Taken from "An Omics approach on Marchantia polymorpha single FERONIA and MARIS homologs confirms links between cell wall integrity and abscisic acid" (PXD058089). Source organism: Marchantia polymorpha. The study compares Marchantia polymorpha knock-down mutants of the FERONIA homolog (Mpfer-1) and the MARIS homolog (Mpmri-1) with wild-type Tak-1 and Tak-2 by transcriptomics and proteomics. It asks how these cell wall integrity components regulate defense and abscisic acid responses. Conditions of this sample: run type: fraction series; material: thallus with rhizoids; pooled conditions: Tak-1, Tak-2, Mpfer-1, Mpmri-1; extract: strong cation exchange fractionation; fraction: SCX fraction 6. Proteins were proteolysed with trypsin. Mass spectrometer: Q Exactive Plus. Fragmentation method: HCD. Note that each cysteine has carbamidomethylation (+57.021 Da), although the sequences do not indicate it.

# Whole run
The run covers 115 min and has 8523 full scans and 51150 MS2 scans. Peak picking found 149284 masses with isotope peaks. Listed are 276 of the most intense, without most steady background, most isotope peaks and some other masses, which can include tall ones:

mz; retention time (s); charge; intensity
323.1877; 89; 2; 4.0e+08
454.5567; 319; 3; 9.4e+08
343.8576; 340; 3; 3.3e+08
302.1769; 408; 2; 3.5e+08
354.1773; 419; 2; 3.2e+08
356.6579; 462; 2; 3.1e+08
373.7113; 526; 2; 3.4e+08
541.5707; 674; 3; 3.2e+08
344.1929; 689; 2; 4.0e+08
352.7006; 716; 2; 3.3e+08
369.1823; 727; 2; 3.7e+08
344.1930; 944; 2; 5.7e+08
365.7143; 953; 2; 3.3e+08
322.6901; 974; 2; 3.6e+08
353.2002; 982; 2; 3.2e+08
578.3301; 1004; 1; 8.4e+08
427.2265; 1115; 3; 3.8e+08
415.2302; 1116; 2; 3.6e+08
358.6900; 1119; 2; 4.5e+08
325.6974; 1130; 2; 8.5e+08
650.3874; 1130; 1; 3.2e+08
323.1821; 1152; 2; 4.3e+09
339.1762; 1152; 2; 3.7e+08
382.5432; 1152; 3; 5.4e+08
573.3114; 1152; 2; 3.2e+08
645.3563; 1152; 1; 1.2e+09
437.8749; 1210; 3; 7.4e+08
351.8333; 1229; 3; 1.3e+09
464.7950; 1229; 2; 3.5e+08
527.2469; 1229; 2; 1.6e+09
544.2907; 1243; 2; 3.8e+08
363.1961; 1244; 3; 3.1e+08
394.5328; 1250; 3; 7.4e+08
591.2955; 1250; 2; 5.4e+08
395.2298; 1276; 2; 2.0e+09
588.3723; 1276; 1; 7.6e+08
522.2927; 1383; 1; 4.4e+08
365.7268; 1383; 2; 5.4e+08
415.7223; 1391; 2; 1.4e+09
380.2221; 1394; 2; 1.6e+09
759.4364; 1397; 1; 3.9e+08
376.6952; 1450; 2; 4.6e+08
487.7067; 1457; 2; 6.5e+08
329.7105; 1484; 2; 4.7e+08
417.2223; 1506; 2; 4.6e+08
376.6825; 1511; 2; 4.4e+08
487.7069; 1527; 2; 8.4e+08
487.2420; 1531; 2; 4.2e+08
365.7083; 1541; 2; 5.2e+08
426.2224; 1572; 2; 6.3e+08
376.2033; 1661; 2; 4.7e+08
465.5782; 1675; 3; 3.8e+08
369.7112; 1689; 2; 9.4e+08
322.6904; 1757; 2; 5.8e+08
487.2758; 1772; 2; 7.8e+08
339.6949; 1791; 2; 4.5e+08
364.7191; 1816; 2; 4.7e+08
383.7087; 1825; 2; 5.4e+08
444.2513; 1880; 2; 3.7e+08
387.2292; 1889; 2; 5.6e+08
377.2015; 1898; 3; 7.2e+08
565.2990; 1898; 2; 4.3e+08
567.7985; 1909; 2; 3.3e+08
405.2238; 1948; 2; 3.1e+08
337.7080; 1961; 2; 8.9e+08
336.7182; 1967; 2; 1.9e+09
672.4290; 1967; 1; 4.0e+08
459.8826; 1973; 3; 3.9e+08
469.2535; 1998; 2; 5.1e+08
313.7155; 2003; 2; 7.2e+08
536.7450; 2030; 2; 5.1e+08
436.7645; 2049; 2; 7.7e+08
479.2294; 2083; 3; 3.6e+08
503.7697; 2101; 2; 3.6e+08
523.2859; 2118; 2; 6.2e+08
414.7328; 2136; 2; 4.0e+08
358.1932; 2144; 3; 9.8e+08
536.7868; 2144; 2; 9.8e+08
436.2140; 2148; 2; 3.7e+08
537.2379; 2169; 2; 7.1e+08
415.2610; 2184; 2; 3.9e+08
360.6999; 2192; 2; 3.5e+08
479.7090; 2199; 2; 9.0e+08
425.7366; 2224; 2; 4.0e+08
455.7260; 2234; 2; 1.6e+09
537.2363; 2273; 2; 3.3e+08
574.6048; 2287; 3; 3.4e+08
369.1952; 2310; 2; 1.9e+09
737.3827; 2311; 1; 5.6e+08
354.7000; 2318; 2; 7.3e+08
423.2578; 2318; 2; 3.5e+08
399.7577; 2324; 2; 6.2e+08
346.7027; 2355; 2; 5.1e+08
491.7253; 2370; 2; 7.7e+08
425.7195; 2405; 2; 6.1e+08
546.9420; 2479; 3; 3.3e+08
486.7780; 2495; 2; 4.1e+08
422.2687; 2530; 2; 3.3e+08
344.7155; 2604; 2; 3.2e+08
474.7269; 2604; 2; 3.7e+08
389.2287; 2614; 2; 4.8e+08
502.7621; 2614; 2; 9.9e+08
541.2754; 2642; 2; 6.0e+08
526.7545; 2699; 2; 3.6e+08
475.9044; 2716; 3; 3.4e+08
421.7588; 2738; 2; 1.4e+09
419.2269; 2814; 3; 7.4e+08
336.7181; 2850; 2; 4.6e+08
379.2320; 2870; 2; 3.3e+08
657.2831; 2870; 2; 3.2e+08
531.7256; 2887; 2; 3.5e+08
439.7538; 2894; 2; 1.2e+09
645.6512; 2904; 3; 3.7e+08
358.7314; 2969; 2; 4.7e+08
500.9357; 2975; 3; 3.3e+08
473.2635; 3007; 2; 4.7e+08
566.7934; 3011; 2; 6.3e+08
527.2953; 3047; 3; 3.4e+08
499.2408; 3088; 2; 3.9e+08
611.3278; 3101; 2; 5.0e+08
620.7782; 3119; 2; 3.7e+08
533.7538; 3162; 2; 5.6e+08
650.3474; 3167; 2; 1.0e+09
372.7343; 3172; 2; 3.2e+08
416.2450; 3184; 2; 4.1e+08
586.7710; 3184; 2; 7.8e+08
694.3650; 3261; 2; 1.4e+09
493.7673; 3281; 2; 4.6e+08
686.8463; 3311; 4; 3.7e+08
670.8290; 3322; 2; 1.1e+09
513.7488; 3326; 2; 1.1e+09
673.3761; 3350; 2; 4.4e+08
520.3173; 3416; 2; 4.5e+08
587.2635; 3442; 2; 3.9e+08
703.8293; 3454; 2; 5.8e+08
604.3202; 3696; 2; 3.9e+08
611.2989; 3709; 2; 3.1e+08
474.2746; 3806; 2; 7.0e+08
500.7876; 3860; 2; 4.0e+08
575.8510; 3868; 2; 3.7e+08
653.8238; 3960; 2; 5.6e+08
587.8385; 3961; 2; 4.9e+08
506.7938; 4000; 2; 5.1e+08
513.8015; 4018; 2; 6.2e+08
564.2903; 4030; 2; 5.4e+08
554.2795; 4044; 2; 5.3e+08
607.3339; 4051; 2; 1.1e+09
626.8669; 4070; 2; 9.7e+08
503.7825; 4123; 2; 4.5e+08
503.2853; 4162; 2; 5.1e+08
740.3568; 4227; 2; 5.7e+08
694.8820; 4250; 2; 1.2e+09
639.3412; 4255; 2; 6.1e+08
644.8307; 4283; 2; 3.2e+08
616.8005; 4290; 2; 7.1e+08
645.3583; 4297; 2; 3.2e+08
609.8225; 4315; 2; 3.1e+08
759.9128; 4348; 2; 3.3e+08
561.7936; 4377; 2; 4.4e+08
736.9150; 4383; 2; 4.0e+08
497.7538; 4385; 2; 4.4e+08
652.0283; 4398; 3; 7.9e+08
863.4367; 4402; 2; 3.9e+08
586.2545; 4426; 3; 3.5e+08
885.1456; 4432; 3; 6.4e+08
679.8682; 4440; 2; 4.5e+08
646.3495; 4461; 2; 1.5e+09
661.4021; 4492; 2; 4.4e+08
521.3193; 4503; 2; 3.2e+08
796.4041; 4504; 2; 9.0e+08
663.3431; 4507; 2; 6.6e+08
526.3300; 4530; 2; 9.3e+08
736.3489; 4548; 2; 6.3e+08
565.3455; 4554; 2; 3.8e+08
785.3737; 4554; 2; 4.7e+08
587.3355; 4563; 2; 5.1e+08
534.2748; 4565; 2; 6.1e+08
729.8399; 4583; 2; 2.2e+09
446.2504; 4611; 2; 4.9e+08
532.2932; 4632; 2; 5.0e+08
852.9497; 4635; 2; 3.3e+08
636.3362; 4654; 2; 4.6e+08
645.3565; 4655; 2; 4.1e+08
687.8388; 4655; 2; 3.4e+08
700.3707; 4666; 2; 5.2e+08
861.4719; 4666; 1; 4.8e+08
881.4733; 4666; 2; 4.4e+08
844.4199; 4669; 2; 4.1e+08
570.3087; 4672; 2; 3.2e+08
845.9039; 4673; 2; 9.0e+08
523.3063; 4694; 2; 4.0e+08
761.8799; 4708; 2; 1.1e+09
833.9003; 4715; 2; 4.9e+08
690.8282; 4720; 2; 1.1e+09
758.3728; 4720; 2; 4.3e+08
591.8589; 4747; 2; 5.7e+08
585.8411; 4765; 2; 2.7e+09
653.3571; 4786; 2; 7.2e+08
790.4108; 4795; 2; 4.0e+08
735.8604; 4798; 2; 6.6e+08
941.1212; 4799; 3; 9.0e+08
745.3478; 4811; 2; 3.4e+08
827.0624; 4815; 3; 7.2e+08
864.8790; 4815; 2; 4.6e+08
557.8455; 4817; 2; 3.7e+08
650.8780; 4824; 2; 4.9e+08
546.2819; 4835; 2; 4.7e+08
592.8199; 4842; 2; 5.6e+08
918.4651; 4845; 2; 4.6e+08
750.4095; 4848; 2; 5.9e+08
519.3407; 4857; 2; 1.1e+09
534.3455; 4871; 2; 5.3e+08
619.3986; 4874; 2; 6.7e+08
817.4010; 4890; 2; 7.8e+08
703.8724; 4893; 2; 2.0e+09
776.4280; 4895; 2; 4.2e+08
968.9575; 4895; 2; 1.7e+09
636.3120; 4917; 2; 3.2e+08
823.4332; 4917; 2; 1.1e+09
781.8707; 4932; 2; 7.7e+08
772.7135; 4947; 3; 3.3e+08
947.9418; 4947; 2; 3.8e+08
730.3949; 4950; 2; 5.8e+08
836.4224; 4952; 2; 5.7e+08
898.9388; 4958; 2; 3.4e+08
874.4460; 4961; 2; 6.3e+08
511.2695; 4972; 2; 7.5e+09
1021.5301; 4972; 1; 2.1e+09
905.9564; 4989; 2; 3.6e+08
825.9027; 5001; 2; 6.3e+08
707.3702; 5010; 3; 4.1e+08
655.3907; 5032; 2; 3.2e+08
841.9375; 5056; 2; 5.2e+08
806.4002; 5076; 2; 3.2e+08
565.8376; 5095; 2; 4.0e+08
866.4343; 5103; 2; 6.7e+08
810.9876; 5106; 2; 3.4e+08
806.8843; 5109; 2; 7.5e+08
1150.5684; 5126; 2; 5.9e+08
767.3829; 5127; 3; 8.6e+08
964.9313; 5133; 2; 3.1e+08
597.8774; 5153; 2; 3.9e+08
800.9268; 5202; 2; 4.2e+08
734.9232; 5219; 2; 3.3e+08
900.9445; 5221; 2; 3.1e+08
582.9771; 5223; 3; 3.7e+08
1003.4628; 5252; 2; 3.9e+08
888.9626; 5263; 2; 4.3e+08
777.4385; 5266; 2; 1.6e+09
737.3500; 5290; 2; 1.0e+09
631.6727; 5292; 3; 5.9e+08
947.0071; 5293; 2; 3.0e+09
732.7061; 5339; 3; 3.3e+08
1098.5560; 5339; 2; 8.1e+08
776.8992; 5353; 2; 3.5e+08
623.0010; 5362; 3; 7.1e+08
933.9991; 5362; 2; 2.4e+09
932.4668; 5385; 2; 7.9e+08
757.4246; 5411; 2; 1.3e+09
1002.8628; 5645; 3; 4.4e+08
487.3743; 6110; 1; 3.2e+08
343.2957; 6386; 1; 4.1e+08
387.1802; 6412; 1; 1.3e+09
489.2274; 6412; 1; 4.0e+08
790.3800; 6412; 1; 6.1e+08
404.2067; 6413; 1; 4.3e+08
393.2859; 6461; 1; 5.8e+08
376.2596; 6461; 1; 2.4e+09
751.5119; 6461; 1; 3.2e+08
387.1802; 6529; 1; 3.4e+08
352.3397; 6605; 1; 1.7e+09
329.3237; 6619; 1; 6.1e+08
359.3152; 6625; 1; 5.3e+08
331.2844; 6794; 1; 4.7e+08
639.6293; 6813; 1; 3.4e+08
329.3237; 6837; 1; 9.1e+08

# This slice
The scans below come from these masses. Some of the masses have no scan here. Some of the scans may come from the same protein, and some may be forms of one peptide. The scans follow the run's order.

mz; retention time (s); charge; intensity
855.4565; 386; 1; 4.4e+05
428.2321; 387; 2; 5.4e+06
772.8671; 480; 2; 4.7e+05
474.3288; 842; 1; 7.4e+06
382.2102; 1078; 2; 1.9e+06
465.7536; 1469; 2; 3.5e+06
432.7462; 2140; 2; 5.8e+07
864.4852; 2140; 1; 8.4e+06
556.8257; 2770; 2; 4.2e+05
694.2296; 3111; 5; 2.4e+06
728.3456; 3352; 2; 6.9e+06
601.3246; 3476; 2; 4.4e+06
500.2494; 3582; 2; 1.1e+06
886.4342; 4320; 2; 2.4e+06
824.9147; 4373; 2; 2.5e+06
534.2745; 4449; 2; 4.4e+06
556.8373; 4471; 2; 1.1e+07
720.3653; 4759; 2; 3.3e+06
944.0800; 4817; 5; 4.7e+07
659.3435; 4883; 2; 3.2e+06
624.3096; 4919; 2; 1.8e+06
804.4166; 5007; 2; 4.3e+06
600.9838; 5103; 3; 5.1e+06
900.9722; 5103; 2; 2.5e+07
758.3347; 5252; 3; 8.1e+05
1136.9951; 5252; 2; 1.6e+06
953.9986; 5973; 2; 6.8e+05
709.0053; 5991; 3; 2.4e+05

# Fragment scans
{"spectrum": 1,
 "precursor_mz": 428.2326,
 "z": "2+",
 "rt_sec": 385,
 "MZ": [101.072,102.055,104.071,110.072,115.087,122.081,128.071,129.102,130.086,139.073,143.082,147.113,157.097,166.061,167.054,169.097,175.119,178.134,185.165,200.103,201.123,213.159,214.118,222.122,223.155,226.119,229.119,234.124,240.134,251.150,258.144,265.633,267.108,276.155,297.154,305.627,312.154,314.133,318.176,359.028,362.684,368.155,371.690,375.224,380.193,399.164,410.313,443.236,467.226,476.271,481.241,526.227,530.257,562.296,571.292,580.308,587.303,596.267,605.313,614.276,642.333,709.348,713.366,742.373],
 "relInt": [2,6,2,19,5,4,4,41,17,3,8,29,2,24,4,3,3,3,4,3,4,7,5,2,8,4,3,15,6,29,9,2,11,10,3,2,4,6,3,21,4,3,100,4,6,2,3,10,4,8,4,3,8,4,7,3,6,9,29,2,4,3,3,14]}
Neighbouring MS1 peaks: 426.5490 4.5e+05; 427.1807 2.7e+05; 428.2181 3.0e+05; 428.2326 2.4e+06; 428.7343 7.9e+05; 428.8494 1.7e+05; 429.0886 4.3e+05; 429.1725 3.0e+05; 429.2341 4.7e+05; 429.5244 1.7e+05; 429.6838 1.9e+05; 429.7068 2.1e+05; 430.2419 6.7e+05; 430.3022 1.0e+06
Peak identities: y6++ (371.69), y1-H2O (129.10), y5 (605.31), y1 (147.11), b2 (251.15), immonium H (110.07), y1-NH3 (130.09), y6 (742.37), HE internal (267.11), y2 (276.16), y2-H2O (258.14), y4 (476.27), a2 (223.16), b3 (380.19), immonium E (102.06), y5-H2O (587.30), HETV internal (467.23), TV internal (201.12), b5-H2O (562.30), y3 (375.22), y6-H2O++ (362.68), b4 (481.24), HET internal (368.16), b6 (709.35), b5 (580.31), VE internal (229.12)
Proposed sequence: IHETVEK [0.99]
From: Uroporphyrinogen decarboxylase (AXG93_4461s1010, A0A176WS67)

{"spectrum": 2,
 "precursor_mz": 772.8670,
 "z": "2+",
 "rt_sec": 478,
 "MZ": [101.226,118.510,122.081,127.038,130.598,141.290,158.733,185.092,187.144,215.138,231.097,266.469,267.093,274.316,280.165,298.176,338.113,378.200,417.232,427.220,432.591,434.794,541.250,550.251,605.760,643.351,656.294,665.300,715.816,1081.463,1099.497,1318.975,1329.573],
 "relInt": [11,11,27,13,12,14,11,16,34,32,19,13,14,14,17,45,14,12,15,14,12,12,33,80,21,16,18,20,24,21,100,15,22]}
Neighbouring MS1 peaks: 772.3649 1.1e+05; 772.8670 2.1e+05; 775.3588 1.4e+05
Peak identities: y10 (1099.50), y10++ (550.25), b3-H2O (298.18), a2 (187.14), y10-H2O++ (541.25), b2 (215.14), y13++ (715.82), y12 (1329.57), y11-H2O++ (605.76), y12++ (665.30), TE internal (231.10), y12-H2O++ (656.29), y6 (643.35), b4-H2O (427.22), y4 (378.20)
Proposed sequence: ITTEPDEDHKGSSK isolated at M+1 [0.90]
From: J domain-containing protein (AXG93_285s1490, A0A176VRN1)

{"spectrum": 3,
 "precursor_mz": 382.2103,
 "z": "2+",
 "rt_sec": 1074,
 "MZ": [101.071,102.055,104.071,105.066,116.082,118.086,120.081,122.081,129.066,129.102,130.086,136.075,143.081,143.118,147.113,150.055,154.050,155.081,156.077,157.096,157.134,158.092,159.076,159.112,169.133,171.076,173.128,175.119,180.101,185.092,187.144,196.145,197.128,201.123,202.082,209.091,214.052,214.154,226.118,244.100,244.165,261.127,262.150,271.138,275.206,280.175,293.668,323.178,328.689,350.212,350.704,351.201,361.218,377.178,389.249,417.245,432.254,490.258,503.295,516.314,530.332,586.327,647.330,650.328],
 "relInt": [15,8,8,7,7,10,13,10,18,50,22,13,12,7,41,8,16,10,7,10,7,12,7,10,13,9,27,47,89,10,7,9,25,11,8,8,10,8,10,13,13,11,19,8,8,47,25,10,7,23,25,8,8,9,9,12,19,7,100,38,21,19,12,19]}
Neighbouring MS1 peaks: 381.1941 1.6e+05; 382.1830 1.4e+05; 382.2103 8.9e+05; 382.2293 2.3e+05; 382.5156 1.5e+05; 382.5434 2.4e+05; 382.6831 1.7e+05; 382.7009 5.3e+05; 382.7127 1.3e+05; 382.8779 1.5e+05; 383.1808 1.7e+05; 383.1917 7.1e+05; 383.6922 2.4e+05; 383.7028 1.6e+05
Peak identities: y5 (503.30), y1 (175.12), b2-CH4SO (197.13), p-CH4SO++ (350.21), y6-CH4SO (586.33), y6 (650.33), y4 (432.25), y1-NH3 (158.09), b2 (261.13), y3 (361.22)
Proposed sequence: LM(ox)AASVR [0.98]
From: transaldolase (AXG93_1913s1360, A0A176WJJ3)

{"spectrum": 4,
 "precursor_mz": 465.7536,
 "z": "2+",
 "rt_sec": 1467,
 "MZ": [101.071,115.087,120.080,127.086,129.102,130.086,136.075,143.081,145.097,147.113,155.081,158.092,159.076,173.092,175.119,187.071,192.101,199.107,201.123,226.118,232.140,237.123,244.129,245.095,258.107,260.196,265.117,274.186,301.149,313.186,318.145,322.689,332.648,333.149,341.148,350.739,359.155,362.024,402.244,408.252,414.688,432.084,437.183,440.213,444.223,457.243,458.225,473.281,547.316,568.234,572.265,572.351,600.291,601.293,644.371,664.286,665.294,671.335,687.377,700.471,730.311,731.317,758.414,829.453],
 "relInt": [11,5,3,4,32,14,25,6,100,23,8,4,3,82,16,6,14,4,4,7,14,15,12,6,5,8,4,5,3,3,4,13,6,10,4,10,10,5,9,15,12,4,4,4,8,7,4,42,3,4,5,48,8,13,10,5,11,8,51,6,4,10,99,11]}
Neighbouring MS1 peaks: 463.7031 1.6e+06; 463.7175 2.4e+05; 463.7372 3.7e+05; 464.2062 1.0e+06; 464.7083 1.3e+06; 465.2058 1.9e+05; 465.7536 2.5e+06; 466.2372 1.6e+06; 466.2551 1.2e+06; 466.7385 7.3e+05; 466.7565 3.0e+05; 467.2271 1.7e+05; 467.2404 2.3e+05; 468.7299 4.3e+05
Peak identities: a2 (145.10), y7 (758.41), b2 (173.09), y6 (687.38), y5 (572.35), y4 (473.28), y1 (175.12), b3 (244.13), y8 (829.45), immonium Q (101.07), b4 (359.16), y3 (402.24), b2-H2O (155.08), p-NH3++ (457.24), b3-H2O (226.12), AD internal (187.07), AA internal (143.08), AAD internal (258.11), AA-CO internal (115.09), y2 (274.19), b5 (458.23), b4-H2O (341.15), b5-H2O (440.21), y1-NH3 (158.09), AD-CO internal (159.08)
Proposed sequence: TAADVAQVR [0.99]
From: Uroporphyrinogen decarboxylase (AXG93_4461s1010, A0A176WS67)

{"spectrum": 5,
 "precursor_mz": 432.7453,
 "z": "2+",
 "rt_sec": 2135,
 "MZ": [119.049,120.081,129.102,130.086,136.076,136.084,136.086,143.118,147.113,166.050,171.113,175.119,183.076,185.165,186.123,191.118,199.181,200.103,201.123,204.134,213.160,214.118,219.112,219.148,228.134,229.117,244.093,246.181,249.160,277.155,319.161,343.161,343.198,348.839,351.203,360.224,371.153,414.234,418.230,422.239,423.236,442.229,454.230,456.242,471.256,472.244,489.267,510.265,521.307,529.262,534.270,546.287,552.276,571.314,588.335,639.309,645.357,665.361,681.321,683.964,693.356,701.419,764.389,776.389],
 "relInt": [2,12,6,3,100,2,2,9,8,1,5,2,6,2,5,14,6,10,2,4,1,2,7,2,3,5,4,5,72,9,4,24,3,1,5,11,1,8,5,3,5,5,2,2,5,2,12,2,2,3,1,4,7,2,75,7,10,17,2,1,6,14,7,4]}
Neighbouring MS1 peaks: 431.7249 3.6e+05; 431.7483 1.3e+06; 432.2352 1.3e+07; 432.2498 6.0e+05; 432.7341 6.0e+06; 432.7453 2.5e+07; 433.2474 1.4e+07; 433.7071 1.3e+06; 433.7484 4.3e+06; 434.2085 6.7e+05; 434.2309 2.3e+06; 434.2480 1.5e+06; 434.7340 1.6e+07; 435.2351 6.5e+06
Peak identities: immonium Y (136.08), y5 (588.34), a2 (249.16), y6 (701.42), y4 (489.27), y3 (360.22), b2 (277.16), y1 (147.11), y1-H2O (129.10), y2 (246.18), NV-CO internal (186.12), y4-H2O (471.26), VE internal (229.12), EN internal (244.09), y1-NH3 (130.09), y3-NH3 (343.20), IVEN internal (456.24), IV-CO internal (185.17), NV internal (214.12), y4-NH3 (472.24), y5-NH3 (571.31), VE-CO internal (201.12), IV internal (213.16)
Proposed sequence: YIVENVK [0.99]
From: Uroporphyrinogen decarboxylase (AXG93_4461s1010, A0A176WS67)
Likely co-fragmented peptide: VAGDVAFGK (2+), giving b2 (171.11), y2 (204.13), b3 (228.13), b4 (343.16), y3 (351.20), y4 (422.24), b5 (442.23), y5 (521.31), y7 (693.36), y8 (764.39)

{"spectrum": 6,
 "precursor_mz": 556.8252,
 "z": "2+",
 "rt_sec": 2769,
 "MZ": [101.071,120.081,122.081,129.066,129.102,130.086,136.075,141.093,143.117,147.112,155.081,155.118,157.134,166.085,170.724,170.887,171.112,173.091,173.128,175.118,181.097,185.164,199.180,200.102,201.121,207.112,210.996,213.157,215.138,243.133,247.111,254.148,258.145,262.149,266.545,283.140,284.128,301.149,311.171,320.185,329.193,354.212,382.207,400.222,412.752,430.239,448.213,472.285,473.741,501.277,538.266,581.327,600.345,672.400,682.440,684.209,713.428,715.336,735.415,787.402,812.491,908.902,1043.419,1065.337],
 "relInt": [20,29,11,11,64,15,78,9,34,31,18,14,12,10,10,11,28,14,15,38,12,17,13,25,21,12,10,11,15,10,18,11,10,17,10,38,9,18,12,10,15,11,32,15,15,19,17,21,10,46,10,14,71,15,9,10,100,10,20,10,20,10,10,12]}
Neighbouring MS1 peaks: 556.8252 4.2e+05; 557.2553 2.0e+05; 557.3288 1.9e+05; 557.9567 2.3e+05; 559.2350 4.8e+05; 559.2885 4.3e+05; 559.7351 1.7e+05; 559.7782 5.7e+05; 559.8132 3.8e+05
Peak identities: y7 (713.43), y6 (600.35), y5 (501.28), y1 (175.12), b4-H2O (283.14), b5-H2O (382.21), b3 (200.10), a2 (101.07), y8 (812.49), y4 (430.24), b4 (301.15), y3 (329.19), b5 (400.22), b2 (129.07)
Proposed sequence: AGATVIVATPGR [0.99]
From: RNA helicase (AXG93_1467s1250, A0A176WLM4)

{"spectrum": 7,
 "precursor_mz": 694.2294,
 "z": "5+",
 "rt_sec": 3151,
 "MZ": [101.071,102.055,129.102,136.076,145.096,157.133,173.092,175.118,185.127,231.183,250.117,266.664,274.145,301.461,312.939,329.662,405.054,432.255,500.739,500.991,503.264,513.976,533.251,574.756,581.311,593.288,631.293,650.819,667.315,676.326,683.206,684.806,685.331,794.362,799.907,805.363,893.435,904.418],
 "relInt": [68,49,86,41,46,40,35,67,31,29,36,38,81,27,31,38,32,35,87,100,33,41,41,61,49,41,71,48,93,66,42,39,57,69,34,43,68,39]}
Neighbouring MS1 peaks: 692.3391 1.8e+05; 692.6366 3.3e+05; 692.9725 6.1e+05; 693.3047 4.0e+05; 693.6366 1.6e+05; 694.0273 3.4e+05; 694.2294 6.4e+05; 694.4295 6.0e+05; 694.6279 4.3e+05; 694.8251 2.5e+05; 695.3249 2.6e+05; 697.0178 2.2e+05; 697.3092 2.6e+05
Peak identities: no assignments
Proposed sequence: none found

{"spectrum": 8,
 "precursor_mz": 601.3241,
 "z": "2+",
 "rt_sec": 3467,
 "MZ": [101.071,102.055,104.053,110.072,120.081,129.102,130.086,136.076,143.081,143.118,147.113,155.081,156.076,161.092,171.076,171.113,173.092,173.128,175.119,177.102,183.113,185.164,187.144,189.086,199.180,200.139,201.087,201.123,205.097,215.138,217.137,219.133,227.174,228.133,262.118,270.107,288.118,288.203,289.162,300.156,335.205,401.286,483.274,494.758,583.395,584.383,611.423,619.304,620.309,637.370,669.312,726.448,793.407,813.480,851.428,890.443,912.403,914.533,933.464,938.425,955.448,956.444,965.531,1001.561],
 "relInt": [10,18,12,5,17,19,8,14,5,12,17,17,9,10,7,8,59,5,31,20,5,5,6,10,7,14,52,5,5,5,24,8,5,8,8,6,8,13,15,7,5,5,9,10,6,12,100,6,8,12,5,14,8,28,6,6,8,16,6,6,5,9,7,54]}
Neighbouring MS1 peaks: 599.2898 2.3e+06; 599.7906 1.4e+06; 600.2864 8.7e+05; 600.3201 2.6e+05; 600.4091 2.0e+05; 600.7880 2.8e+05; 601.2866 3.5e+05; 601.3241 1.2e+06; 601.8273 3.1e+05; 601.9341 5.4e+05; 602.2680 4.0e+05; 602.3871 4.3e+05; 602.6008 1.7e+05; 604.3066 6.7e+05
Peak identities: y5 (611.42), a2 (173.09), y9 (1001.56), b2 (201.09), y1 (175.12), y7 (813.48), immonium E (102.06), y8 (914.53), y6 (726.45), y2 (288.20), ST-CO internal (161.09), ST internal (189.09), b3 (288.12), ST-H2O internal (171.08), IL-CO internal (199.18), b3-H2O (270.11), IL internal (227.17), y3 (401.29)
Proposed sequence: AESTSDPILLR [0.99]
From: Uroporphyrinogen decarboxylase (AXG93_4461s1010, A0A176WS67)

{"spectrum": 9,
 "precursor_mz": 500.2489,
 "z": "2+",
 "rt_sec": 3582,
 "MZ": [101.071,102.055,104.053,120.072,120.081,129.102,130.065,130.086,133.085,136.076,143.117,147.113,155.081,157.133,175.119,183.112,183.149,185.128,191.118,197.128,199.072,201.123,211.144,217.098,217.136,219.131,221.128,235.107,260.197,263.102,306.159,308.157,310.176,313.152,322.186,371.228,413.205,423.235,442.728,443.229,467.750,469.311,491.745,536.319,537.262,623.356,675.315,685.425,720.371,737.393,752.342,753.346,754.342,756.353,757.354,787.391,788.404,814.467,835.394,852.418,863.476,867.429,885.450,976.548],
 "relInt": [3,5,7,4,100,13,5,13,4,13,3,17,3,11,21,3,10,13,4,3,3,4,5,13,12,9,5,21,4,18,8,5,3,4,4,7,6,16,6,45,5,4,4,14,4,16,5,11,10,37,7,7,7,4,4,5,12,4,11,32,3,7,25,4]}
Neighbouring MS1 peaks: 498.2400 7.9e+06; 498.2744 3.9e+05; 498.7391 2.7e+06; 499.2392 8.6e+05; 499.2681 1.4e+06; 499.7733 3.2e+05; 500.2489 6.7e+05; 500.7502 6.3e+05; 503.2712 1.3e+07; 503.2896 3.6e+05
Peak identities: immonium F (120.08), y6 (737.39), y7 (852.42), a2 (235.11), y1 (175.12), b2 (263.10), y5 (623.36), y3 (423.24), y4 (536.32), y7-NH3 (835.39), y6-NH3 (720.37), y2 (322.19), SL internal (201.12), SL-H2O internal (183.11)
Proposed sequence: FDNSLTFR [0.99]
From: GOST seven transmembrane domain-containing protein (Mp_1g16300, A0AAF6AQS4)

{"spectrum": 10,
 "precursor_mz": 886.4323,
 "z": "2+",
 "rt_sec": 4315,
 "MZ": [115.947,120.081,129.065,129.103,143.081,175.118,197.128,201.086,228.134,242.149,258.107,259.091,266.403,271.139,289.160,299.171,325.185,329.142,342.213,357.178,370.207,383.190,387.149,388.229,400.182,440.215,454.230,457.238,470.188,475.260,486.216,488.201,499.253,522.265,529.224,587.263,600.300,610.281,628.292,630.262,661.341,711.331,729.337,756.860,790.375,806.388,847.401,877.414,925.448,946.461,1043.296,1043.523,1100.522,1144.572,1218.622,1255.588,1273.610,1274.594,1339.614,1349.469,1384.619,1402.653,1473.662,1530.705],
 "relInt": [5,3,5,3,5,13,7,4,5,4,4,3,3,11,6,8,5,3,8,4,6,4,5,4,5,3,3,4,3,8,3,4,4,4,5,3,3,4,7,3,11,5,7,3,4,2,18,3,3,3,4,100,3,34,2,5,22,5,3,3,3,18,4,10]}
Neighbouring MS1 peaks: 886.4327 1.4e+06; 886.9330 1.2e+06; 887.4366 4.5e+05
Peak identities: y9 (1043.52), y10 (1144.57), y11 (1273.61), y7 (847.40), y12 (1402.65), y1 (175.12), y5 (661.34), y14 (1530.71), b4 (299.17), y4 (475.26), a5 (342.21), b8 (729.34), b7 (628.29), PV internal (197.13), b5 (370.21), y2 (289.16), AVG internal (228.13), b8-H2O (711.33), GA internal (129.07), b2 (143.08), GAEE internal (387.15), y11-H2O (1255.59), b3 (242.15), b6 (499.25), AE internal (201.09), GAE internal (258.11), y3 (388.23), y9++ (522.27), VGAE internal (357.18), y6 (790.38), PVGE internal (383.19), b7-H2O (610.28), y8 (946.46), p-H2O++ (877.41), y14-H2O++ (756.86), b10 (925.45), a7 (600.30), b14 (1384.62), EE internal (259.09), y15-H2O++ (806.39)
Proposed sequence: AAVGAEETPVGEWSVNR [0.99]
From: J domain-containing protein (AXG93_285s1490, A0A176VRN1)

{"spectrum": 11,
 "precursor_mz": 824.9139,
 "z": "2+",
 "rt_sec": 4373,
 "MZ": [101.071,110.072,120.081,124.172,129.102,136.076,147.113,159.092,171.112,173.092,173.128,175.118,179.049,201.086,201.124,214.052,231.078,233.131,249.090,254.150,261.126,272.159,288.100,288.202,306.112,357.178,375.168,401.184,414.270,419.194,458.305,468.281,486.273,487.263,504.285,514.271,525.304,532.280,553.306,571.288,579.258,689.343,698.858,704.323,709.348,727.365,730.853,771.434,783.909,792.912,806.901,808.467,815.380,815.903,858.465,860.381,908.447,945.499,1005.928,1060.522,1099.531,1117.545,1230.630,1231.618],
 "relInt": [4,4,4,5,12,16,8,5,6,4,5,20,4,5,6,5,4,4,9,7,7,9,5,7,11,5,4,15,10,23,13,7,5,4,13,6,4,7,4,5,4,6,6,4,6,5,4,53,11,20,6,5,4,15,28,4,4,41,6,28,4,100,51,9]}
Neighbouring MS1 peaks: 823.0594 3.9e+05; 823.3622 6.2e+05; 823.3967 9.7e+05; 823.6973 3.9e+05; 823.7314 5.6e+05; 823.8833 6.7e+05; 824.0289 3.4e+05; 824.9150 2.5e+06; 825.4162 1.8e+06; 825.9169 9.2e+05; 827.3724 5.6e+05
Peak identities: y11 (1117.55), y7 (771.43), y12 (1230.63), y9 (945.50), y8 (858.47), y10 (1060.52), b4 (419.19), y1 (175.12), p-CH4SO++ (792.91), p-H2O++ (815.90), b4-H2O (401.18), a5 (504.29), y4 (458.31), GTM(ox) internal (306.11), b3 (272.16), TM(ox) internal (249.09), b5 (532.28), b3-H2O (254.15), y2 (288.20), M(ox)L internal (261.13), b5-CH4SO (468.28), b5-H2O (514.27), b2 (171.11), GTM(ox)-H2O internal (288.10), b8-CH4SO (727.37), b6-H2O (571.29), M(ox)L-CO internal (233.13), b7 (704.32), TM(ox)-H2O internal (231.08), y14-H2O++ (730.85), y11-H2O (1099.53), b6-CH4SO (525.30), b9-H2O (860.38)
Proposed sequence: LGTM(ox)LGDSSPSEGLLR [0.99]
From: J domain-containing protein (AXG93_285s1490, A0A176VRN1)

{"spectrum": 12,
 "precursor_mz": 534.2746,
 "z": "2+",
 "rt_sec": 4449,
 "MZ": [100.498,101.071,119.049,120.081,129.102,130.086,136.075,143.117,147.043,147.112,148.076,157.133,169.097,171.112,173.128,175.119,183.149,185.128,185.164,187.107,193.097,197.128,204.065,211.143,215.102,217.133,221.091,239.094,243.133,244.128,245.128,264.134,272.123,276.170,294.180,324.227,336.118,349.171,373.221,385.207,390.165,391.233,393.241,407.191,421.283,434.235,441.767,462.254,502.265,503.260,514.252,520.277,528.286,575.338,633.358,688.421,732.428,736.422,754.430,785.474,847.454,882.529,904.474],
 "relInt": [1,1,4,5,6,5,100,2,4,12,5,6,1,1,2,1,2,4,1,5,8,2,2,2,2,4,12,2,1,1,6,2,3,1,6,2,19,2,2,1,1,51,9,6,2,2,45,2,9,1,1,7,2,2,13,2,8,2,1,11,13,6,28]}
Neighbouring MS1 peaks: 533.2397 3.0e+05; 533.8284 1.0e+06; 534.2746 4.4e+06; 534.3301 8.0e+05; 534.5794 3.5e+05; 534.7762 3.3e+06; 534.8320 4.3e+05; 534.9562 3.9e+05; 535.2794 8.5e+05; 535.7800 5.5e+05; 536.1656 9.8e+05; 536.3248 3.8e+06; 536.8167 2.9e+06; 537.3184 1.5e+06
Peak identities: immonium Y (136.08), y3 (391.23), y8 (904.47), b3 (336.12), y7 (847.45), y5 (633.36), y1 (147.11), b2 (221.09), y4-H2O (502.27), a2 (193.10), y6 (732.43), y4 (520.28), y1-H2O (129.10), y2 (294.18), PF internal (245.13), immonium F (120.08), y1-NH3 (130.09), DV-CO internal (187.11), PF-CO internal (217.13), GDV internal (272.12), y3-H2O (373.22), DV internal (215.10), LE internal (243.13), GDVL internal (385.21), y2-H2O (276.17)
Proposed sequence: YGDVLEPFK [0.99]
From: J domain-containing protein (AXG93_285s1490, A0A176VRN1)
Likely co-fragmented peptide: LAPPLIISDK (2+), giving b2 (185.13), y3 (349.17), y4 (462.25), y5 (575.34), y6 (688.42), y7 (785.47), y8 (882.53)

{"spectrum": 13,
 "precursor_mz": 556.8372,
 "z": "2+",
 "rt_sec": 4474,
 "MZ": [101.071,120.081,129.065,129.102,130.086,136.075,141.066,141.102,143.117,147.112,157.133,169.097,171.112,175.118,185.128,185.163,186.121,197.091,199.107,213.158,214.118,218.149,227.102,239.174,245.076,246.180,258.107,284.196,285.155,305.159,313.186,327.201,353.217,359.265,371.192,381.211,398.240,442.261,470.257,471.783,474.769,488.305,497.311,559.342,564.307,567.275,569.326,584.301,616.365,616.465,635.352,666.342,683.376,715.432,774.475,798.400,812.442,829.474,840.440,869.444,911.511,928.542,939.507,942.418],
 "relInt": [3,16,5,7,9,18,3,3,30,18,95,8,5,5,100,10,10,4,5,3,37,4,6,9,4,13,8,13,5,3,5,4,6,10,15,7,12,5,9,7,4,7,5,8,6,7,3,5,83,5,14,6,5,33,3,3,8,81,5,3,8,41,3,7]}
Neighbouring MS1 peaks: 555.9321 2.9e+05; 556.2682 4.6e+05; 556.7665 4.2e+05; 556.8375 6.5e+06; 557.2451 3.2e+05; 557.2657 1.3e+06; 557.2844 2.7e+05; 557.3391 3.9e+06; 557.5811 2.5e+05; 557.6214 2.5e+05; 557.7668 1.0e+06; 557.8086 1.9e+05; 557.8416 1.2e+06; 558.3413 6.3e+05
Peak identities: b2 (185.13), a2 (157.13), y6 (616.37), y8 (829.47), y9 (928.54), VN internal (214.12), y7 (715.43), y1 (147.11), GAEL internal (371.19), y2 (246.18), b3 (284.20), b4 (398.24), LV-CO internal (185.16), y3 (359.27), y1-NH3 (130.09), y8-NH3 (812.44), y9-NH3 (911.51), y5 (559.34), GAE internal (258.11), y1-H2O (129.10), y4 (488.31), b4-NH3 (381.21), GA internal (129.07), VNV internal (313.19), b5 (497.31), LVN internal (327.20), GA-CO internal (101.07), LV internal (213.16)
Proposed sequence: ALVNVGAELVK [0.99]
From: transaldolase (AXG93_1913s1360, A0A176WJJ3)

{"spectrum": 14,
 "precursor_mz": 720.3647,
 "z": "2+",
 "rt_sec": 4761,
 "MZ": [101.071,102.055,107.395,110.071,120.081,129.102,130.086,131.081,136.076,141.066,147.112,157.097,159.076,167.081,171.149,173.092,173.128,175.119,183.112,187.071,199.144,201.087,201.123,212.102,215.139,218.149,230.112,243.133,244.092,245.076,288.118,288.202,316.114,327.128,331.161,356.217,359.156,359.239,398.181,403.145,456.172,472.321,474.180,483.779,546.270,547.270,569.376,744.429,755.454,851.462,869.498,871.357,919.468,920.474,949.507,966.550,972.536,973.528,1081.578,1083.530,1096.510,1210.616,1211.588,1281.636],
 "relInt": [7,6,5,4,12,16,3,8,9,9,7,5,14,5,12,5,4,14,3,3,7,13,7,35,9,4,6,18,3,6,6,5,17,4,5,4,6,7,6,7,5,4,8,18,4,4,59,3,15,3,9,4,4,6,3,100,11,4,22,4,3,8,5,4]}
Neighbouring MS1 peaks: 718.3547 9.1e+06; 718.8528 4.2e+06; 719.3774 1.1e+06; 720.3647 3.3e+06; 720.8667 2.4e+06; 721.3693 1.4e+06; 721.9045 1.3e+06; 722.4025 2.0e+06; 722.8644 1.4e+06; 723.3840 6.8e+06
Peak identities: y8 (966.55), y5 (569.38), b3-H2O (212.10), y9 (1081.58), y8++ (483.78), AED internal (316.11), y6 (755.45), y1 (175.12), b2 (159.08), AE internal (201.09), y7 (869.50), b2-H2O (141.07), b5 (474.18), y10 (1210.62), a2 (131.08), SAED internal (403.15), y3 (359.24), b4 (359.16), SAE internal (288.12), PNW internal (398.18), immonium E (102.06), ED internal (245.08), b3 (230.11), AE-CO internal (173.09), y2 (288.20), b5-H2O (456.17), a4 (331.16), y4 (472.32), b8 (871.36), DPN internal (327.13)
Proposed sequence: ASAEDPNWPLAIR [0.99]
From: GOST seven transmembrane domain-containing protein (Mp_1g16300, A0AAF6AQS4)

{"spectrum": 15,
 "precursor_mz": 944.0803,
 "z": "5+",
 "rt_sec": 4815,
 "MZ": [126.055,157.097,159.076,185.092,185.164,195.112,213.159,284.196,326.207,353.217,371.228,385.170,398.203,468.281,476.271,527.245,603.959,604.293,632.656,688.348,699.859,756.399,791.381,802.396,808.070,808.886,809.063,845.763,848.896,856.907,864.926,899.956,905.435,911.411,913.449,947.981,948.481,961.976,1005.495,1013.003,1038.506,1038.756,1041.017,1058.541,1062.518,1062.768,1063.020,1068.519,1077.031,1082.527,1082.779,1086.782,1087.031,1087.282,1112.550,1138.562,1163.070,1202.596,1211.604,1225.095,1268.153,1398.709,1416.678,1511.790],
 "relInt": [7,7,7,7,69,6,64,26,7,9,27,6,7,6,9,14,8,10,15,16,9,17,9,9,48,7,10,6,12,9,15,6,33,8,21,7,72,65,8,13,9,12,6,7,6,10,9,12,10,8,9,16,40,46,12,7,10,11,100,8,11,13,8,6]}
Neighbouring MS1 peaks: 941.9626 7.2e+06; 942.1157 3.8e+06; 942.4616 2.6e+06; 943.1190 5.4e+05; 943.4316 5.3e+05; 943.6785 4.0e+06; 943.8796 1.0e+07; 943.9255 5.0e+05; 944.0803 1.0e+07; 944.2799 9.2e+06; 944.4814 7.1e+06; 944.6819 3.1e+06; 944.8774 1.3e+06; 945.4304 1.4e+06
Peak identities: y22++ (1211.60), y17++ (948.48), a2 (185.16), b2 (213.16), y22+++ (808.07), b4 (371.23), b3 (284.20), y8-NH3 (913.45), y13++ (756.40), y6 (688.35), y17+++ (632.66), PTAQE internal (527.25), y12 (1398.71), y18++ (1013.00), b30+++ (1068.52), y20++ (1112.55), y22-H2O++ (1202.60), y19++ (1077.03), y21++ (1163.07), y4 (476.27), y12++ (699.86), b4-H2O (353.22), AS internal (159.08), PTAQ internal (398.20), SP-CO internal (157.10), SP internal (185.09), b32+++ (1138.56), y13 (1511.79), PTAD internal (385.17), y16++ (899.96), b5 (468.28), PP internal (195.11), y23+++ (845.76)
Proposed sequence: VIASPPPPPEQHDEKETVDILPTAQEPTADLPQDKELPDTLDK isolated at M+2 [0.90]

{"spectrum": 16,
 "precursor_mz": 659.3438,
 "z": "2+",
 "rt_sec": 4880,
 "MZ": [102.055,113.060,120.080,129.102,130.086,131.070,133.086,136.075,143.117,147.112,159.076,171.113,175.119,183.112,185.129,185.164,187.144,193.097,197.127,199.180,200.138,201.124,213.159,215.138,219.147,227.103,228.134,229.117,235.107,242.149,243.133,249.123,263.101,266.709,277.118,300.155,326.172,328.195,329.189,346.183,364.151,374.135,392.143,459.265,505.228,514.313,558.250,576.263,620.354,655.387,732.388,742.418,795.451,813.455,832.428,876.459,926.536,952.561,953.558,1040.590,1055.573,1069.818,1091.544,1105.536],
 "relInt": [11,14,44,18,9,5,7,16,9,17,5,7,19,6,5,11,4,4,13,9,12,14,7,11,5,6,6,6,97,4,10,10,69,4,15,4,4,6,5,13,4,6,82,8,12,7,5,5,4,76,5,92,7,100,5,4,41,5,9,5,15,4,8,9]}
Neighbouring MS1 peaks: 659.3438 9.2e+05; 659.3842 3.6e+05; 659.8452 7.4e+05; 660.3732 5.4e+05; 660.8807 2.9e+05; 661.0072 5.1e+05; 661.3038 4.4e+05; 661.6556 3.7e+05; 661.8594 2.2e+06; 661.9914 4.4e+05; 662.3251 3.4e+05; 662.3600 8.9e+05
Peak identities: y8 (813.46), a2 (235.11), y7 (742.42), b3 (392.14), y6 (655.39), b2 (263.10), immonium F (120.08), y9 (926.54), y1 (175.12), FE internal (277.12), y10 (1055.57), y3 (346.18), PV internal (197.13), b4 (505.23), immonium E (102.06), VL-CO internal (185.16), EL-CO internal (215.14), EL internal (243.13), FE-CO internal (249.12), LG-CO internal (143.12), y4 (459.27), LG internal (171.11), VL internal (213.16), y8-H2O (795.45), y6++ (328.20), b3-H2O (374.14), b5 (576.26), AS internal (159.08), b5-H2O (558.25), LA internal (185.13), a3 (364.15)
Proposed sequence: DFELASPVLGNR [0.99]
From: J domain-containing protein (AXG93_285s1490, A0A176VRN1)

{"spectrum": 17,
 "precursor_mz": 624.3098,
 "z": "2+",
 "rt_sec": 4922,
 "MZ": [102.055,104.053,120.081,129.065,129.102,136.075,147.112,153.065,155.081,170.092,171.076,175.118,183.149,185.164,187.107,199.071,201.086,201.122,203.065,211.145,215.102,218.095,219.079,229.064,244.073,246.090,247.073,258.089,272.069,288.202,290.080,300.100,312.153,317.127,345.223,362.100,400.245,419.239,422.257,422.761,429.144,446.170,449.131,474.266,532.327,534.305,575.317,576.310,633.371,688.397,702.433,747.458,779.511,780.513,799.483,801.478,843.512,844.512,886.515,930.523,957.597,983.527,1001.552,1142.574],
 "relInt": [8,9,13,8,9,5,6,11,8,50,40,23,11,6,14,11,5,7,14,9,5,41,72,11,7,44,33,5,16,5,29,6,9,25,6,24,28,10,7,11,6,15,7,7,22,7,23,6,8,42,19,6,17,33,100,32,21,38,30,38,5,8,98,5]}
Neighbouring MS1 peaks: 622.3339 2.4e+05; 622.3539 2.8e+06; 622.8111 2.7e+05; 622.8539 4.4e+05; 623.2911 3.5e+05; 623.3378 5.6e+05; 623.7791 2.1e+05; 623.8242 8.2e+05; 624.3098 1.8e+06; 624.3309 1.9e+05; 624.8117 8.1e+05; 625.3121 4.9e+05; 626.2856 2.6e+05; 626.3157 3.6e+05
Peak identities: y7 (799.48), y9 (1001.55), a2 (219.08), b2 (247.07), y8 (886.52), y7++ (400.25), b3 (362.10), y1 (175.12), y4 (532.33), y6 (702.43), b2-H2O (229.06), y3 (419.24), immonium M (104.05), y9-H2O (983.53), b4 (449.13), y2 (288.20)
Proposed sequence: DMDSPGIIMLR [0.99]
From: J domain-containing protein (AXG93_285s1490, A0A176VRN1)

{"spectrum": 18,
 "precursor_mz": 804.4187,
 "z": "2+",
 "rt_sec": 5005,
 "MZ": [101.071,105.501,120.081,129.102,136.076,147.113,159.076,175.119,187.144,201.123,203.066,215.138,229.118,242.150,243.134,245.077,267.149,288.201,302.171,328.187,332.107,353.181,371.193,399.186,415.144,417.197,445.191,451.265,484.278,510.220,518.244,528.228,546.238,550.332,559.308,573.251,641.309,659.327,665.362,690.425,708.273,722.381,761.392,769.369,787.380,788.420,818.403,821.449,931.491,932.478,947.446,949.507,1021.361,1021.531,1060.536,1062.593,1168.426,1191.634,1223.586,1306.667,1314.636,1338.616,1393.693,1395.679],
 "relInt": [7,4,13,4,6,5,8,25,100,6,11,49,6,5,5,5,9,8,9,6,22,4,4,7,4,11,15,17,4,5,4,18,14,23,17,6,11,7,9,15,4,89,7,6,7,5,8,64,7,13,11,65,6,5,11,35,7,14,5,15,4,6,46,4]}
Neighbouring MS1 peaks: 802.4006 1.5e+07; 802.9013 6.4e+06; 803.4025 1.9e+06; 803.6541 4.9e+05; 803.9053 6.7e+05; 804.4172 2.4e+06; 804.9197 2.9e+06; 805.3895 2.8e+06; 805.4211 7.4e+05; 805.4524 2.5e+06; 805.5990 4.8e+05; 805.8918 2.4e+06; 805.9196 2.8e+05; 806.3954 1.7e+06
Peak identities: a2 (187.14), y6 (722.38), y8 (949.51), y7 (821.45), b2 (215.14), y12 (1393.69), y9 (1062.59), y1 (175.12), y4 (550.33), SDE internal (332.11), b5-H2O (528.23), y3 (451.27), LSDE internal (445.19), y11 (1306.67), y10 (1191.63), b5 (546.24), y8-NH3 (932.48), b6-H2O (641.31), SD internal (203.07), b4 (417.20), y5 (665.36), b3 (302.17), y2 (288.20), b4-H2O (399.19), immonium Q (101.07), y8-H2O (931.49), b7 (787.38), b6 (659.33), immonium Y (136.08), LS internal (201.12), b7-H2O (769.37), LQ internal (242.15), DE internal (245.08), EL internal (243.13), ELQ-H2O internal (353.18), ELQ internal (371.19), a5 (518.24)
Proposed sequence: TLSDELQVGDVYLR [0.99]
From: J domain-containing protein (AXG93_285s1490, A0A176VRN1)

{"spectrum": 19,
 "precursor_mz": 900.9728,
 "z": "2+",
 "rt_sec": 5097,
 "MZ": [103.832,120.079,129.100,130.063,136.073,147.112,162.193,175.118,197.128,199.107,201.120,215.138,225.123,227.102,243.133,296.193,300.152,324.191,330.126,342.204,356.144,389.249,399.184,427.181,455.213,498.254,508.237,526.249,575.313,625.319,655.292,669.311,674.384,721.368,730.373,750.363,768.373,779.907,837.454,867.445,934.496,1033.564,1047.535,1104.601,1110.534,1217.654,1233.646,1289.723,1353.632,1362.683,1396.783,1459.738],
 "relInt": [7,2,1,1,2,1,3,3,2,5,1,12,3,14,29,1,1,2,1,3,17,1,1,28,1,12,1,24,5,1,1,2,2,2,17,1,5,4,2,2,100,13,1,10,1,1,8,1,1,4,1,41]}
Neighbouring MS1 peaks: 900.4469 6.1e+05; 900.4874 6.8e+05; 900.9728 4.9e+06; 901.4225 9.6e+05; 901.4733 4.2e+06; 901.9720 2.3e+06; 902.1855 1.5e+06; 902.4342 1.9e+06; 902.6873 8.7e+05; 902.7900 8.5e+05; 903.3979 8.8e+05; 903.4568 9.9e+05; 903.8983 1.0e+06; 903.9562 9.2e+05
Peak identities: y8 (934.50), y13 (1459.74), b2 (243.13), PEEA internal (427.18), PEEAV internal (526.25), PEE internal (356.14), y13++ (730.37), PE internal (227.10), y9 (1033.56), a2 (215.14), y10 (1104.60), y11 (1233.65), y5 (575.31), b7 (768.37), PE-CO internal (199.11), y12 (1362.68), y14++ (779.91), b2-H2O (225.12), y1 (175.12), b3 (342.20), VP internal (197.13), immonium Y (136.07), b3-H2O (324.19), y13-H2O++ (721.37), b8 (867.45), y6 (674.38), y3 (389.25), VPEE internal (455.21), EEA internal (330.13), b7-H2O (750.36)
Proposed sequence: ELVPEEAVPYVGETLR [0.99]
From: Uroporphyrinogen decarboxylase (AXG93_4461s1010, A0A176WS67)

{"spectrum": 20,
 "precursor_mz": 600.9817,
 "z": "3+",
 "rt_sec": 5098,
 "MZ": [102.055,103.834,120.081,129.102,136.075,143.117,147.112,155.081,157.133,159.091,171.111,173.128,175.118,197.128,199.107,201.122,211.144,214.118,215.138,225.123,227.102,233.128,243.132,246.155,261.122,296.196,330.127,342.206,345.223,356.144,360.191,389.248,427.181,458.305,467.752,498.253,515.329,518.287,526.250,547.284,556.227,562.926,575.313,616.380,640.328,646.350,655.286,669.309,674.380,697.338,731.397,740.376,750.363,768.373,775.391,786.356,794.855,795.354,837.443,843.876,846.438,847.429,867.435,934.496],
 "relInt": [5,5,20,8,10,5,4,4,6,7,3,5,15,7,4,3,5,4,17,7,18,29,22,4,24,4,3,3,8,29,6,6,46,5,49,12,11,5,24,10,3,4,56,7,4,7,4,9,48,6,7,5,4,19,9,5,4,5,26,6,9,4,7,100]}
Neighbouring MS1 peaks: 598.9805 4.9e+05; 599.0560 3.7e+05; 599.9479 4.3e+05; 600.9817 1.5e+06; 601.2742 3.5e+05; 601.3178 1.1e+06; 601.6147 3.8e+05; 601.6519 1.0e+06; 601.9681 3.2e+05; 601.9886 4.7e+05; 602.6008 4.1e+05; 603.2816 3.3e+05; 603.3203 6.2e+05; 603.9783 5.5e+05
The same neutral mass as scan 19, in a different charge state and at about the same time. Recurring here: scan 19's b2, b7, b8, y1, y3, y5, y6 and y8.
Peak identities: y8 (934.50), y5 (575.31), y8++ (467.75), y6 (674.38), PEEA internal (427.18), PY-CO internal (233.13), PEE internal (356.14), y7 (837.44), PY internal (261.12), PEEAV internal (526.25), b2 (243.13), b7 (768.37), PE internal (227.10), a2 (215.14), y1 (175.12), immonium Y (136.08), b8 (867.44), VP internal (197.13), b2-H2O (225.12), y3 (389.25), b6 (697.34), VPY internal (360.19), AV-CO internal (143.12), a7 (740.38), y4 (518.29), a1 (102.06), PE-CO internal (199.11), b7-H2O (750.36), AV internal (171.11), EEA internal (330.13)
Proposed sequence: ELVPEEAVPYVGETLR [0.99]
From: Uroporphyrinogen decarboxylase (AXG93_4461s1010, A0A176WS67)

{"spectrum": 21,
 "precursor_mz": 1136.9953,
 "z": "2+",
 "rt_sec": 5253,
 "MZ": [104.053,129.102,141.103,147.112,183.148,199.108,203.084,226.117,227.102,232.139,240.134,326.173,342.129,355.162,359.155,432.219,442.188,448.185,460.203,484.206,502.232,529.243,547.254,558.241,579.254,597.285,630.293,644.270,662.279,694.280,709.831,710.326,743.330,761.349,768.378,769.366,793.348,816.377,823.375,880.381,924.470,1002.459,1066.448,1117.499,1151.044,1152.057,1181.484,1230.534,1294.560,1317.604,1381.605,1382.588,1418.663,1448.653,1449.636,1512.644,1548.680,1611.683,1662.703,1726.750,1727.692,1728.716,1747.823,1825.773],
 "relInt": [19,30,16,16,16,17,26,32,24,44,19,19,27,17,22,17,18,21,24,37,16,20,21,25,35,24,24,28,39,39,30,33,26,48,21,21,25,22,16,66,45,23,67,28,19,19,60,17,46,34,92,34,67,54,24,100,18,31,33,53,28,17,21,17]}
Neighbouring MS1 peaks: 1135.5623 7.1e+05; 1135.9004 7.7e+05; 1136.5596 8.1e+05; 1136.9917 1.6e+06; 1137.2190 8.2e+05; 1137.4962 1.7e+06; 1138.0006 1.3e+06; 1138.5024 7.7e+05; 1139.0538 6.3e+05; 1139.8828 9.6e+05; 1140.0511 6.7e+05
Peak identities: y13 (1512.64), y12 (1381.61), y9 (1066.45), y8 (880.38), y10 (1181.48), y15 (1726.75), b8 (761.35), y11 (1294.56), y2 (232.14), y6 (694.28), b7 (662.28), y5 (579.25), y12-CH4SO (1317.60), b7-H2O (644.27), b2 (203.08), b8-H2O (743.33), y7 (793.35), y9-CH4SO (1002.46), SGVD internal (359.16), y8-CH4SO (816.38), b6 (547.25), b5 (448.19), b6-H2O (529.24), immonium M (104.05), y4 (432.22)
Proposed sequence: MATSGVDVMSLDWSVDM(ox)AEGR [0.99]
From: Uroporphyrinogen decarboxylase (AXG93_4461s1010, A0A176WS67)

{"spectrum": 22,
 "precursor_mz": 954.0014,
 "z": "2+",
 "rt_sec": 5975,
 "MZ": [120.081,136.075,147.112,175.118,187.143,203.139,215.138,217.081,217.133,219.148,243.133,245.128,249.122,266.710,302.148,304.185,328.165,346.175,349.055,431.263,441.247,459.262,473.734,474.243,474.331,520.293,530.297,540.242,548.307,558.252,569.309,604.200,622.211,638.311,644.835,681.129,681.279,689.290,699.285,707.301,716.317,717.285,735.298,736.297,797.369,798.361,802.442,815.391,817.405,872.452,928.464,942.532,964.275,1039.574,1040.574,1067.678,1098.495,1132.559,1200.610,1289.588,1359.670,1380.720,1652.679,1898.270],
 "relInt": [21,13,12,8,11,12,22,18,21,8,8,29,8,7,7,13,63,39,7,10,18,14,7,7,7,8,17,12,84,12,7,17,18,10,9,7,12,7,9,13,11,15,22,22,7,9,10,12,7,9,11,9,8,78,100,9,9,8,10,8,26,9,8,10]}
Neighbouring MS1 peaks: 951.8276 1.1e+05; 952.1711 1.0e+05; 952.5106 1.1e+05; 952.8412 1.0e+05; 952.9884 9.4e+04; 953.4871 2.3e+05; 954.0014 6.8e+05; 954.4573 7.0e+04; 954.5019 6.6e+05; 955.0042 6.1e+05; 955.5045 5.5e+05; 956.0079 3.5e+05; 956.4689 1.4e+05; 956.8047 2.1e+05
Peak identities: y5 (548.31), PFT-H2O internal (328.17), PFT internal (346.18), b15 (1359.67), immonium F (120.08), b2 (217.08), y5-H2O (530.30), PFTL internal (459.26), y3 (304.19), y2 (203.14), b9 (815.39), b6-H2O (540.24), b6 (558.25), b10 (928.46), b8 (716.32), b9-NH3 (798.36), b8-NH3 (699.29), b12 (1132.56), b9-H2O (797.37)
Proposed sequence: SEVGNASAVLGFVGAPFTLA [0.90]
From: Uroporphyrinogen decarboxylase (AXG93_4461s1010, A0A176WS67)

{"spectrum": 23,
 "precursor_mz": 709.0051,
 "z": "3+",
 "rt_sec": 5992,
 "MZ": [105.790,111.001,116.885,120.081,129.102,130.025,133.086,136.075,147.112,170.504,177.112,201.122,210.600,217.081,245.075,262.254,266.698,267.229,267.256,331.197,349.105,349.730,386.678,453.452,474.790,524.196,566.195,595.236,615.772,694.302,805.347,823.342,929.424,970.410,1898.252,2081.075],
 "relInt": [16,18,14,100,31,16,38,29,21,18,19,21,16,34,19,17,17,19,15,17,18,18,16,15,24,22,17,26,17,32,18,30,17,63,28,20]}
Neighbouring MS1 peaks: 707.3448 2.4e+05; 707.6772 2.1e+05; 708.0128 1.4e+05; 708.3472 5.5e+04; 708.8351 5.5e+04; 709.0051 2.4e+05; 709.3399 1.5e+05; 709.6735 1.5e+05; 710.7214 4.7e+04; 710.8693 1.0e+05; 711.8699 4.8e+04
Peak identities: immonium F (120.08), y8 (970.41), a2 (217.08), y6 (694.30), y1-H2O (129.10), y7 (823.34), y5 (595.24), y4 (524.20), y1 (147.11), b2 (245.08), b9 (929.42)
Proposed sequence: DENTGLVEAIIFEVADM(ox)DK [0.90]
From: GOST seven transmembrane domain-containing protein (Mp_1g16300, A0AAF6AQS4)

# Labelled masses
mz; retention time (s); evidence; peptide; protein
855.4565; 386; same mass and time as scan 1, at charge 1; IHETVEK; Uroporphyrinogen decarboxylase (A0A176WS67)
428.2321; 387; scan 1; IHETVEK; Uroporphyrinogen decarboxylase (A0A176WS67)
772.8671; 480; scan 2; ITTEPDEDHKGSSK isolated at M+1; J domain-containing protein (A0A176VRN1)
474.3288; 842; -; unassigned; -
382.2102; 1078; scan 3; LM(ox)AASVR; transaldolase (A0A176WJJ3)
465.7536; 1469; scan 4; TAADVAQVR; Uroporphyrinogen decarboxylase (A0A176WS67)
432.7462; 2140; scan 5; YIVENVK; Uroporphyrinogen decarboxylase (A0A176WS67)
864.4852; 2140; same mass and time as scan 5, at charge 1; YIVENVK; Uroporphyrinogen decarboxylase (A0A176WS67)
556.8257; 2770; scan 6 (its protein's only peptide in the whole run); AGATVIVATPGR; RNA helicase (A0A176WLM4) (rests on one peptide)
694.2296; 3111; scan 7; unassigned; -
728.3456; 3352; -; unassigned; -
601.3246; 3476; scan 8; AESTSDPILLR; Uroporphyrinogen decarboxylase (A0A176WS67)
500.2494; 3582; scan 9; FDNSLTFR; GOST seven transmembrane domain-containing protein (A0AAF6AQS4)
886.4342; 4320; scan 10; AAVGAEETPVGEWSVNR; J domain-containing protein (A0A176VRN1)
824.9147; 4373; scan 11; LGTM(ox)LGDSSPSEGLLR; J domain-containing protein (A0A176VRN1)
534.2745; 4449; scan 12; YGDVLEPFK; J domain-containing protein (A0A176VRN1)
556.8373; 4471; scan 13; ALVNVGAELVK; transaldolase (A0A176WJJ3)
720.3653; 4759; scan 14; ASAEDPNWPLAIR; GOST seven transmembrane domain-containing protein (A0AAF6AQS4)
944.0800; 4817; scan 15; VIASPPPPPEQHDEKETVDILPTAQEPTADLPQDKELPDTLDK isolated at M+2; -
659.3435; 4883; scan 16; DFELASPVLGNR; J domain-containing protein (A0A176VRN1)
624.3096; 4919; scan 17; DMDSPGIIMLR; J domain-containing protein (A0A176VRN1)
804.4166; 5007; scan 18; TLSDELQVGDVYLR; J domain-containing protein (A0A176VRN1)
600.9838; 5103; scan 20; ELVPEEAVPYVGETLR; Uroporphyrinogen decarboxylase (A0A176WS67)
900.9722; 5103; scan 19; ELVPEEAVPYVGETLR; Uroporphyrinogen decarboxylase (A0A176WS67)
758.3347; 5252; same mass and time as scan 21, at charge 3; MATSGVDVMSLDWSVDM(ox)AEGR; Uroporphyrinogen decarboxylase (A0A176WS67)
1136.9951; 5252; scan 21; MATSGVDVMSLDWSVDM(ox)AEGR; Uroporphyrinogen decarboxylase (A0A176WS67)
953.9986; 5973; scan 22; SEVGNASAVLGFVGAPFTLA; Uroporphyrinogen decarboxylase (A0A176WS67)
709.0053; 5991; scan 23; DENTGLVEAIIFEVADM(ox)DK; GOST seven transmembrane domain-containing protein (A0AAF6AQS4)

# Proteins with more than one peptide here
- Scans 1, 4, 5, 8, 19, 20, 21 and 22: 7 peptides of Uroporphyrinogen decarboxylase (AXG93_4461s1010, A0A176WS67). These scans cover residues 64-74, 168-192, 196-215, 292-298, 320-340 and 369-375 of its 410 residues.
- Scans 2, 10, 11, 12, 16, 17 and 18: 7 peptides of J domain-containing protein (AXG93_285s1490, A0A176VRN1). These scans cover residues 71-82, 264-274, 347-363, 1618-1631, 1703-1711, 1937-1952 and 2002-2015 of its 2677 residues.
- Scans 3 and 13: 2 peptides of transaldolase (AXG93_1913s1360, A0A176WJJ3). These scans cover residues 340-350 and 489-495 of its 602 residues.
- Scans 9, 14 and 23: 3 peptides of GOST seven transmembrane domain-containing protein (Mp_1g16300, A0AAF6AQS4). These scans cover residues 71-78, 91-109 and 141-153 of its 521 residues.